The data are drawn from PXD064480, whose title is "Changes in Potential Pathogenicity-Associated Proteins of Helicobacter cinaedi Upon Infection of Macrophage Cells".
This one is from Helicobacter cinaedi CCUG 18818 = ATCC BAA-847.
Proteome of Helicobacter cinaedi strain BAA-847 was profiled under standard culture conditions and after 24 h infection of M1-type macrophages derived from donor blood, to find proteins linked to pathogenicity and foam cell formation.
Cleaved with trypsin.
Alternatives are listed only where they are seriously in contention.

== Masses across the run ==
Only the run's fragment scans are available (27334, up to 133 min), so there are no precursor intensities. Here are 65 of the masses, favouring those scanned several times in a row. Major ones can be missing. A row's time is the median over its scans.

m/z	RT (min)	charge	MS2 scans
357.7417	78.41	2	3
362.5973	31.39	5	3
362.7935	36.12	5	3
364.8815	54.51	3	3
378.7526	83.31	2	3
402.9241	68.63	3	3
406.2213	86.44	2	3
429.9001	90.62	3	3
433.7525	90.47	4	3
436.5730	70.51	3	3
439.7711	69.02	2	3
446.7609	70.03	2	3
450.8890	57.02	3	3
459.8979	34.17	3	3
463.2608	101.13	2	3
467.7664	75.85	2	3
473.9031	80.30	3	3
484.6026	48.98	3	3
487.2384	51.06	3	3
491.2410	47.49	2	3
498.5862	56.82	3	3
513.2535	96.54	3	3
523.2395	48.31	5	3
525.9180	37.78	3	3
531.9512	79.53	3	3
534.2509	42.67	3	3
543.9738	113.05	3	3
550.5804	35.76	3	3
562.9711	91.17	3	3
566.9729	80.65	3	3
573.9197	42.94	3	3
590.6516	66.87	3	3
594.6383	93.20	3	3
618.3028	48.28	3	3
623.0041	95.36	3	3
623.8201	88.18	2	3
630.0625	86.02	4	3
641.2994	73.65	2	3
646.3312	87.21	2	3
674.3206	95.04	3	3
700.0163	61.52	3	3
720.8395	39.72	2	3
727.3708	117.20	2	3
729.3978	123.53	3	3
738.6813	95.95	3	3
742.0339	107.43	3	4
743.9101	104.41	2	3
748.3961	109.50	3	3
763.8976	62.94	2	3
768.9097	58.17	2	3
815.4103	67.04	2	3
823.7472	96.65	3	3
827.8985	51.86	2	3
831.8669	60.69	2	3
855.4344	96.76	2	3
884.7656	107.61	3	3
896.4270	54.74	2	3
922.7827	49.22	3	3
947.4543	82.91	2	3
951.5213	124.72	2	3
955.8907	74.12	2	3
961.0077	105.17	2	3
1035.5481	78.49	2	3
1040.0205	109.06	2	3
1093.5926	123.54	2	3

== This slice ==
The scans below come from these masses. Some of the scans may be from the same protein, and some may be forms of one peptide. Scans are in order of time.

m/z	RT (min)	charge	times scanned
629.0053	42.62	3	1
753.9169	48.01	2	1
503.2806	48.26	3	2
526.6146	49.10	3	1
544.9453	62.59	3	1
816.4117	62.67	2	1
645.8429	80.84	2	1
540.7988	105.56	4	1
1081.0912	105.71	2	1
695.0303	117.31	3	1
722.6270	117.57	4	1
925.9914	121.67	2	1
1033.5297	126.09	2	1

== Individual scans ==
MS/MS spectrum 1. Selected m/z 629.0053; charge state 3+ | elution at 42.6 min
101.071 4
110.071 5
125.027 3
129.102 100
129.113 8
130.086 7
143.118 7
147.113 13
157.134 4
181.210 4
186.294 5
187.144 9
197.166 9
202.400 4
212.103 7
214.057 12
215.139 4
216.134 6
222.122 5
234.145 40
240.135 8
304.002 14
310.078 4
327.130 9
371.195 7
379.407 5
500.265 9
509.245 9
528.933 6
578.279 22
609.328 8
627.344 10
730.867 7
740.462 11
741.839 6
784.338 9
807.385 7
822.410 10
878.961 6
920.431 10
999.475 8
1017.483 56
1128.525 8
What it could be: {"KLALGEKQPNDITQDSK": "99%"}
Interpreted peaks:
101.071	imm. Q
129.102	y1-H2O
130.086	y1-NH3
147.113	y1
187.144	int(IT-CO)
212.103	int(PN)
215.139	int(IT)
216.134	y2-H2O
234.145	y2
327.130	int(PND)
509.245	y9++
578.279	y5
740.462	b7
822.410	y15++
878.961	y16++
920.431	y8
999.475	y9-H2O
1017.483	y9
1128.525	y10-NH3

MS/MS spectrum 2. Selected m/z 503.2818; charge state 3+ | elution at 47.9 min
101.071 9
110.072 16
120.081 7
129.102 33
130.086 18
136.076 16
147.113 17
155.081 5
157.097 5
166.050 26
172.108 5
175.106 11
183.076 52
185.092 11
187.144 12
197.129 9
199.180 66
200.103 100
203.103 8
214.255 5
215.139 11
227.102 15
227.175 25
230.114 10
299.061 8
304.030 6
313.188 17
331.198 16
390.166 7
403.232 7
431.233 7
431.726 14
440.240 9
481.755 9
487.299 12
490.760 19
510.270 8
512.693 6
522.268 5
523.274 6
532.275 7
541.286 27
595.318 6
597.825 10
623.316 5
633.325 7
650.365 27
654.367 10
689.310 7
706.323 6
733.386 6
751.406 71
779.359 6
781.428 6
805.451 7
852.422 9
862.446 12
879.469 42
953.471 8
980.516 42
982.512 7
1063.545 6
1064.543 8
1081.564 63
What it could be: {"AQLITTQTYRPSK via the M+1 peak": "99%"}
Interpreted peaks:
101.071	imm. Q
129.102	y1-H2O
130.086	y1-NH3
136.076	imm. Y
147.113	y1
157.097	y3-H2O++
172.108	a2
175.106	int(TT-CO)
183.076	b2-NH3
185.092	int(PS)
187.144	int(IT-CO)
197.129	int(IT-H2O)
199.180	int(LI-CO)
200.103	b2
203.103	int(TT)
215.139	int(IT)
227.175	int(LI)
230.114	int(TQ)
313.188	b3
331.198	y3
431.233	y7-H2O++
431.726	y7-NH3++
440.240	y7++
481.755	y8-H2O++
487.299	y4
490.760	y8++
532.275	y9-H2O++
541.286	y9++
597.825	y10++
650.365	y5
654.367	y11++
751.406	y6
862.446	y7-NH3
879.469	y7
980.516	y8
1063.545	y9-H2O
1064.543	y9-NH3
1081.564	y9

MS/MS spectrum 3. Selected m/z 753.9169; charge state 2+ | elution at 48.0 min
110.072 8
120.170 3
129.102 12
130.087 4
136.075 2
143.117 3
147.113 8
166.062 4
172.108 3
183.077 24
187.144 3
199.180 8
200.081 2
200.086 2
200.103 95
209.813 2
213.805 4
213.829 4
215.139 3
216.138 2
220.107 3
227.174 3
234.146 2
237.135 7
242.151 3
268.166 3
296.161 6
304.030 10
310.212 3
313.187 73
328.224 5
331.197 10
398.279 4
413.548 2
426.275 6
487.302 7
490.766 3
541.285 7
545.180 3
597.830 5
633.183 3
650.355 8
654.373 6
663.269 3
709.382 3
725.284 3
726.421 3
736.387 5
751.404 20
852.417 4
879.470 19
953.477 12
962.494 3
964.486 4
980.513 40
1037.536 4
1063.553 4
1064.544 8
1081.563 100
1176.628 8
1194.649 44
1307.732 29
What it could be: {"AQLITTQTYRPSK": "99%"}
Interpreted peaks:
129.102	y1-H2O
130.087	y1-NH3
136.075	imm. Y
147.113	y1
172.108	a2
183.077	b2-NH3
187.144	int(IT-CO)
199.180	int(LI-CO)
200.103	b2
215.139	int(IT)
216.138	y2-H2O
227.174	int(LI)
234.146	y2
242.151	int(QL)
296.161	b3-NH3
310.212	int(LIT-H2O)
313.187	b3
328.224	int(LIT)
331.197	y3
398.279	a4
426.275	b4
487.302	y4
490.766	y8++
541.285	y9++
597.830	y10++
650.355	y5
654.373	y11++
709.382	y12-H2O++
751.404	y6
879.470	y7
962.494	y8-H2O
980.513	y8
1063.553	y9-H2O
1064.544	y9-NH3
1081.563	y9
1176.628	b10
1194.649	y10
1307.732	y11

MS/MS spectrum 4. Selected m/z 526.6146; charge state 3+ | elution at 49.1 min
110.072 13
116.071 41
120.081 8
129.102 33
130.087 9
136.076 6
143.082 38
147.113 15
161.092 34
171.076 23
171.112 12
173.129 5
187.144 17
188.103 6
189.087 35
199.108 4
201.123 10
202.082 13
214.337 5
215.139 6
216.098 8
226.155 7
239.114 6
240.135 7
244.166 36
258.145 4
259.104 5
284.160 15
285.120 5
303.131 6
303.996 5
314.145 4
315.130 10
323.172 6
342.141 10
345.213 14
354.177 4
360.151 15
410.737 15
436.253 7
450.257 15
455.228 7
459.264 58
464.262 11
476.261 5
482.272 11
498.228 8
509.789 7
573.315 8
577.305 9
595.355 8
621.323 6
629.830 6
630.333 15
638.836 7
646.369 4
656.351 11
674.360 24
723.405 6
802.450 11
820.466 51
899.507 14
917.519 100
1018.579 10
What it could be: {"STLGSNTPPQIHTPK": "99%"}
Interpreted peaks:
110.072	imm. H
129.102	y1-H2O
130.087	y1-NH3
147.113	y1
161.092	a2
171.076	b2-H2O
171.112	int(LG)
187.144	int(TL-CO)
188.103	int(NT-CO)
189.087	b2
199.108	int(TP)
202.082	int(SN)
215.139	int(TL)
216.098	int(NT)
226.155	y2-H2O
239.114	int(HT)
240.135	int(LGS-H2O)
244.166	y2
258.145	int(LGS)
259.104	int(GSN)
284.160	b3-H2O
285.120	int(SNT-H2O)
303.131	int(SNT)
323.172	int(PPQ)
345.213	y3
360.151	int(GSNT)
410.737	y7++
436.253	int(PPQI)
450.257	y8-H2O++
459.264	y8++
464.262	y4-H2O
476.261	int(PQIH)
482.272	y4
509.789	y9++
573.315	int(PPQIH)
577.305	int(PQIHT)
595.355	y5
629.830	y12-H2O++
638.836	y12++
674.360	int(PPQIHT)
802.450	y7-H2O
820.466	y7
899.507	y8-H2O
917.519	y8

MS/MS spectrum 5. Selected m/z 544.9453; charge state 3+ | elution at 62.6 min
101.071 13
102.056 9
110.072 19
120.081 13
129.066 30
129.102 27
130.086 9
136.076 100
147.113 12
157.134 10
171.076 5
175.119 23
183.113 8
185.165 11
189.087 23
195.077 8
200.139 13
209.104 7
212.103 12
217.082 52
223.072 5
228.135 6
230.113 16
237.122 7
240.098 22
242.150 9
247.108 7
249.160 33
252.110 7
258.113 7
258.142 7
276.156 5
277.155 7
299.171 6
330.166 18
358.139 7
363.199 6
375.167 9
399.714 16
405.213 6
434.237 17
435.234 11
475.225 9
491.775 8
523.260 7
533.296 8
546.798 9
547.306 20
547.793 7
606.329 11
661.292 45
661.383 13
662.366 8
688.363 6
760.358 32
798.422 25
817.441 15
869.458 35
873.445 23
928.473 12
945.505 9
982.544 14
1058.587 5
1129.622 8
What it could be: {"EQYTQIAHNLASTR via the M+1 peak": "99%"}
Interpreted peaks:
101.071	imm. Q
102.056	a1
110.072	imm. H
136.076	imm. Y
175.119	y1
230.113	a2
240.098	b2-H2O
299.171	int(NLA)
363.199	y3
399.714	y7++
434.237	y4
435.234	y8++
491.775	y9++
546.798	y10-H2O++
606.329	y11++
798.422	y7
869.458	y8
982.544	y9

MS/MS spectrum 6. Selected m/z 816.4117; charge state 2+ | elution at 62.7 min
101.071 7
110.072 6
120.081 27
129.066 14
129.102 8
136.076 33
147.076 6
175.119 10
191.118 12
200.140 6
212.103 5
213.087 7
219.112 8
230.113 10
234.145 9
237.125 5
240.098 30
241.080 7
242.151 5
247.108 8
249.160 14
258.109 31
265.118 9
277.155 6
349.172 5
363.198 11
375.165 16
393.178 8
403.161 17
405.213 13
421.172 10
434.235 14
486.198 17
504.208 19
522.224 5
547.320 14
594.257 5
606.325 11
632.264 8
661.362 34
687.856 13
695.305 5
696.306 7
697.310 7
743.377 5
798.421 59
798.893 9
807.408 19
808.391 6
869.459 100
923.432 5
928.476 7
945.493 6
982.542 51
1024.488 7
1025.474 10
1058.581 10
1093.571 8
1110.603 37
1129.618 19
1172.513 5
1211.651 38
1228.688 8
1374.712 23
What it could be: {"EQYTQIAHNLASTR": "99%"}
Interpreted peaks:
101.071	imm. Q
110.072	imm. H
136.076	imm. Y
175.119	y1
230.113	a2
237.125	int(YT-CO)
240.098	b2-H2O
241.080	b2-NH3
242.151	int(QI)
247.108	int(YT-H2O)
258.109	b2
265.118	int(YT)
363.198	y3
393.178	a3
403.161	b3-H2O
421.172	b3
434.235	y4
504.208	b4-H2O
522.224	b4
547.320	y5
606.325	y11++
632.264	b5-H2O
661.362	y6
687.856	y12++
743.377	y13-NH3++
798.421	y7
807.408	precursor-H2O++
869.459	y8
982.542	y9
1093.571	y10-NH3
1110.603	y10
1211.651	y11
1374.712	y12
Likely interfering peptide: YLQVAIQGNIKEEK, charge 2, m/z 816.95; its peaks: b2 277.155, b3 405.213, y8 945.493, y9 1058.581, y10 1129.618, y11 1228.688

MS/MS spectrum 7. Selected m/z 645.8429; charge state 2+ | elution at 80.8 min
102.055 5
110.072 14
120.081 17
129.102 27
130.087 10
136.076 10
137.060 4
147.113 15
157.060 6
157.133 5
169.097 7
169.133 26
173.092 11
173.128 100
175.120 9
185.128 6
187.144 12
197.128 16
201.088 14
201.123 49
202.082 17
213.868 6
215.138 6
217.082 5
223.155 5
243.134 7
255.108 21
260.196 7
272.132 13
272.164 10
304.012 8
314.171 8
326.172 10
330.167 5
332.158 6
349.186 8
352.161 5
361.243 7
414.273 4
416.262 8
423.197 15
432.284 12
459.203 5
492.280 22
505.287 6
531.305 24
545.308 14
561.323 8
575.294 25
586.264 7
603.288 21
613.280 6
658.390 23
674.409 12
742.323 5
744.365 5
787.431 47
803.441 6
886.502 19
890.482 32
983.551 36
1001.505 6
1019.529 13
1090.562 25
What it could be: {"SLAESELEATIK": "99%"}
Interpreted peaks:
102.055	imm. E
129.102	y1-H2O
130.087	y1-NH3
147.113	y1
173.128	a2
201.123	b2
260.196	y2
272.164	b3
314.171	int(LAE)
330.167	int(SEL)
361.243	y3
414.273	y4-H2O
432.284	y4
561.323	y5
674.409	y6
803.441	y7
890.482	y8
1001.505	y9-H2O
1019.529	y9
1090.562	y10

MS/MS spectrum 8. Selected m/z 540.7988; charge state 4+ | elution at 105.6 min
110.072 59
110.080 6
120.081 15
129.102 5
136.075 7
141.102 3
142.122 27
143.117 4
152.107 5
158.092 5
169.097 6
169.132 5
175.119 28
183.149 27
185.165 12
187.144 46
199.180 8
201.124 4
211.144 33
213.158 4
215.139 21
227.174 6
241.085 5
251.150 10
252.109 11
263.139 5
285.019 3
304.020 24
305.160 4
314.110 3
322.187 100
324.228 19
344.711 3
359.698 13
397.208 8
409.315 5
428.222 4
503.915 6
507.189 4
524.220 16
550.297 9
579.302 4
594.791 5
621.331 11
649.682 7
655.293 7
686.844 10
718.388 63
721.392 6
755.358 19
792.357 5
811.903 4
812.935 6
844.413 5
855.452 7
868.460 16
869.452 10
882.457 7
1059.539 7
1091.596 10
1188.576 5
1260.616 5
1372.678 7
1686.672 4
What it could be: {"ITPLLLHNAQGFHPALDFR": "99%"}
Interpreted peaks:
110.072	imm. H
120.081	imm. F
141.102	int(PA-CO)
158.092	y1-NH3
169.097	int(PA)
175.119	y1
183.149	int(PL-CO)
187.144	a2
199.180	int(LL-CO)
211.144	int(PL)
215.139	b2
227.174	int(LL)
251.150	int(LH)
252.109	int(HN)
305.160	y2-NH3
322.187	y2
324.228	int(PLL)
359.698	y6++
397.208	int(PALD)
428.222	y7++
503.915	y13+++
550.297	y4
579.302	y15+++
621.331	y5
686.844	y12++
718.388	y6
755.358	y13++
811.903	y14++
855.452	y7
868.460	y15++
1059.539	y9
1372.678	y12

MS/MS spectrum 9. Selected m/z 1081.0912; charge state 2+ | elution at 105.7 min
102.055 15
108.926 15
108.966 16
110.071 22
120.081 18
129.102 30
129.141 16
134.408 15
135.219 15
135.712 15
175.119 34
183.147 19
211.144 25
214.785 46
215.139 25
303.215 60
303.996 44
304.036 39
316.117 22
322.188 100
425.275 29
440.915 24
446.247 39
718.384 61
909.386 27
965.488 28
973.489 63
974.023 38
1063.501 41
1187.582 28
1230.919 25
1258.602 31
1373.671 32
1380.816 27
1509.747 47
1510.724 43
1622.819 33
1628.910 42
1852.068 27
What it could be: {"ITPLLLHNAQGFHPALDFR via the M+1 peak": "85%"}
Interpreted peaks:
110.071	imm. H
120.081	imm. F
175.119	y1
215.139	b2
322.188	y2
425.275	b4
718.384	y6
1187.582	y10
1509.747	y13
1622.819	y14

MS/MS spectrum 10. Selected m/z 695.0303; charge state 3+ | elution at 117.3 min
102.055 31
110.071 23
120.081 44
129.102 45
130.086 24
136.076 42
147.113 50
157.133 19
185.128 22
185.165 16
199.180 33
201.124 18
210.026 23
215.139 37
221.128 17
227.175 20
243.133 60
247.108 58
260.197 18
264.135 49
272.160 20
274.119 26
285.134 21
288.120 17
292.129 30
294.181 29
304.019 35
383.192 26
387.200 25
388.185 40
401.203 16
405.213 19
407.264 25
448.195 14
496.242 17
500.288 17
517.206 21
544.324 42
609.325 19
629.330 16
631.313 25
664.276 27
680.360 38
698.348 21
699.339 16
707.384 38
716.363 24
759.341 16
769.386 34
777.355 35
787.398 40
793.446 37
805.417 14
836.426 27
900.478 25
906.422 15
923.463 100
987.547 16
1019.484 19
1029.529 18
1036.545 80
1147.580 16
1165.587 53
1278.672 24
What it could be: {"QYILESALELSEYHFIK": "99%"}
Interpreted peaks:
102.055	imm. E
110.071	imm. H
120.081	imm. F
129.102	y1-H2O
130.086	y1-NH3
136.076	imm. Y
147.113	y1
157.133	int(AL-CO)
185.128	int(AL)
199.180	int(IL-CO)
201.124	int(LS)
215.139	int(LE-CO)
227.175	int(IL)
243.133	int(LE)
260.197	y2
264.135	a2
272.160	int(SAL)
274.119	b2-H2O
285.134	int(HF)
288.120	int(ESA)
292.129	b2
387.200	b3-H2O
388.185	b3-NH3
401.203	int(LESA)
405.213	b3
407.264	y3
448.195	int(YHF)
500.288	b4-H2O
517.206	int(SEYH)
544.324	y4
629.330	b5-H2O
707.384	y5
716.363	b6-H2O
787.398	b7-H2O
805.417	b7
836.426	y6
900.478	b8-H2O
923.463	y7
1029.529	b9-H2O
1036.545	y8
1147.580	y9-H2O
1165.587	y9
1278.672	y10

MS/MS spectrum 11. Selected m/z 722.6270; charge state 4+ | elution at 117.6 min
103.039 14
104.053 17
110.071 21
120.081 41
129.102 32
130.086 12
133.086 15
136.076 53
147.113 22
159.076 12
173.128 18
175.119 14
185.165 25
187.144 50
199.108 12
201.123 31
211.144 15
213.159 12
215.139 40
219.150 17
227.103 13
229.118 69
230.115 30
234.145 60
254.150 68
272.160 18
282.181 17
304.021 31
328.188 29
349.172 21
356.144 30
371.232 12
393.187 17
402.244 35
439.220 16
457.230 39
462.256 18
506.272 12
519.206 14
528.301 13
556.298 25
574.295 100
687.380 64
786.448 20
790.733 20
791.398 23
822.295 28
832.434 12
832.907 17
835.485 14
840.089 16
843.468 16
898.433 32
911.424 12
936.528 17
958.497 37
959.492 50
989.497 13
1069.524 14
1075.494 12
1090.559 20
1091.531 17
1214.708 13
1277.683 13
What it could be: {"ASIVFPSAHINSPASMFGHTFLLLDSK": "99%"}
Interpreted peaks:
104.053	imm. M
110.071	imm. H
120.081	imm. F
129.102	y1-H2O
130.086	y1-NH3
147.113	y1
159.076	b2
234.145	y2
254.150	b3-H2O
272.160	b3
349.172	y3
371.232	b4
393.187	int(PSAH)
462.256	y4
506.272	int(PSAHI)
528.301	y9-H2O++
790.733	y22+++
832.434	y15++
835.485	y7
936.528	y8
989.497	y18++
1091.531	b21-H2O++
1277.683	y11
Likely interfering peptide: VEVEVPEEYMGDVIGDLNR, charge 3, m/z 721.68; its peaks: y1 175.119, b2 229.118, b3 328.188, y3 402.244, b4 457.230, b5 556.298, y5 574.295, y6 687.380, y7 786.448, y9 958.497

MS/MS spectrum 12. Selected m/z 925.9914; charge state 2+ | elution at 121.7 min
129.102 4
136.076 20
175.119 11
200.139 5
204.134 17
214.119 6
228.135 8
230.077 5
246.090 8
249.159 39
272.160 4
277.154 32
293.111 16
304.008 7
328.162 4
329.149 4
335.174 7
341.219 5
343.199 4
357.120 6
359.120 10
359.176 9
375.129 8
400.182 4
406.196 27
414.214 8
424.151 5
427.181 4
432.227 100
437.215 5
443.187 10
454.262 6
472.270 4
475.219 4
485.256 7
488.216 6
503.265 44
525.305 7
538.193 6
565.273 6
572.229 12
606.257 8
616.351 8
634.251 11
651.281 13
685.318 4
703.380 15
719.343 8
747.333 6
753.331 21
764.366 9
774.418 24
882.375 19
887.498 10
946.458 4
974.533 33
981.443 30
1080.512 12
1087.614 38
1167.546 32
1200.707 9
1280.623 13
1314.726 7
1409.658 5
What it could be: {"IYEMNILSIASIAPMGK": "99%"}
Interpreted peaks:
129.102	y1-H2O
136.076	imm. Y
200.139	int(NI-CO)
204.134	y2
228.135	int(NI)
246.090	int(MN)
249.159	a2
272.160	int(SIA)
277.154	b2
293.111	int(YE)
335.174	y3
341.219	int(NIL)
343.199	int(ASIA)
359.176	int(MNI)
406.196	b3
414.214	y4-H2O
424.151	int(YEM)
432.227	y4
488.216	int(EMNI)
503.265	y5
538.193	int(YEMN)
616.351	y6
634.251	b5-NH3
651.281	b5
703.380	y7
747.333	b6-NH3
764.366	b6
774.418	y8
887.498	y9
946.458	b8-H2O
974.533	y10
1087.614	y11
1200.707	y12

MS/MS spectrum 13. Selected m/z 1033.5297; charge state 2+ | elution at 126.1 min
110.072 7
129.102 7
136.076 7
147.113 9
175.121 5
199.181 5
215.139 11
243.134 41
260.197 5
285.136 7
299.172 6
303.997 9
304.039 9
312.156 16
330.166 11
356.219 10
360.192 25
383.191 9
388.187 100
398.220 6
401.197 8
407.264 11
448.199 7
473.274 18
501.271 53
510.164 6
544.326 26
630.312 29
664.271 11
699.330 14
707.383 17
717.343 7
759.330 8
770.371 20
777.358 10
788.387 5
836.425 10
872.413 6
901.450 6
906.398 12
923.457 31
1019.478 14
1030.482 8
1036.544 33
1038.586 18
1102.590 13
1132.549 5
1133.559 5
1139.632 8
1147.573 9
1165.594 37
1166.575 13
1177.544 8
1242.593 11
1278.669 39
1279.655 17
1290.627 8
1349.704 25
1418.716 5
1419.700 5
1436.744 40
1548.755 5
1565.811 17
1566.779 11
Relative to scan 10, the neutral mass is about 17.02 Da lighter. The peaks in common include that scan's y3, y4, y5, y6, y7, y8, y9 and y10. Shifted by that mass: scan 10's b3 to 388.187, b7 to 788.387.
What it could be: {"[Gln->pyro-Glu]-QYILESALELSEYHFIK": "99%"}
Interpreted peaks:
110.072	imm. H
129.102	y1-H2O
136.076	imm. Y
147.113	y1
215.139	int(LE-CO)
243.134	int(LE)
260.197	y2
285.136	int(HF)
312.156	int(LES-H2O)
330.166	int(LES)
356.219	int(ILE)
360.192	a3
388.187	b3
398.220	int(HFI)
407.264	y3
448.199	int(YHF)
473.274	a4
501.271	b4
544.326	y4
630.312	b5
699.330	b6-H2O
707.383	y5
717.343	b6
770.371	b7-H2O
788.387	b7
836.425	y6
901.450	b8
923.457	y7
1036.544	y8
1147.573	y9-H2O
1165.594	y9
1278.669	y10
1349.704	y11
1418.716	y12-H2O
1419.700	y12-NH3
1436.744	y12
1548.755	y13-NH3
1565.811	y13

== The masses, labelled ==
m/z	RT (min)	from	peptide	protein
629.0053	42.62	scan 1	KLALGEKQPNDITQDSK	DUF4105 domain-containing protein (A0AAI8MLI7)
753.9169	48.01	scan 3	AQLITTQTYRPSK	DUF4105 domain-containing protein (A0AAI8MLI7)
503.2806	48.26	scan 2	AQLITTQTYRPSK via the M+1 peak	DUF4105 domain-containing protein (A0AAI8MLI7)
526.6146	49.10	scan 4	STLGSNTPPQIHTPK	DUF4105 domain-containing protein (A0AAI8MLI7)
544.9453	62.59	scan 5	EQYTQIAHNLASTR via the M+1 peak	DUF4105 domain-containing protein (A0AAI8MLI7)
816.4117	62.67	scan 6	EQYTQIAHNLASTR	DUF4105 domain-containing protein (A0AAI8MLI7)
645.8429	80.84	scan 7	SLAESELEATIK	DUF4105 domain-containing protein (A0AAI8MLI7)
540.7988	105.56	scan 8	ITPLLLHNAQGFHPALDFR	DUF4105 domain-containing protein (A0AAI8MLI7)
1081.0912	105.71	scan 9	ITPLLLHNAQGFHPALDFR via the M+1 peak	DUF4105 domain-containing protein (A0AAI8MLI7)
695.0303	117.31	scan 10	QYILESALELSEYHFIK	DUF4105 domain-containing protein (A0AAI8MLI7)
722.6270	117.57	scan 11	ASIVFPSAHINSPASMFGHTFLLLDSK	DUF4105 domain-containing protein (A0AAI8MLI7)
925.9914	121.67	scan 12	IYEMNILSIASIAPMGK	DUF4105 domain-containing protein (A0AAI8MLI7)
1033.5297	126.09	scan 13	[Gln->pyro-Glu]-QYILESALELSEYHFIK	DUF4105 domain-containing protein (A0AAI8MLI7)

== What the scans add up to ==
- Scans 1, 2, 3, 4, 5, 6, 7, 8, 9, 10, 11, 12 and 13: 9 peptides of DUF4105 domain-containing protein (HCBAA847_0541, A0AAI8MLI7). These scans cover residues 88-99, 184-210, 342-354, 375-391, 398-414, 420-448, 460-478 and 521-537 of its 674 residues.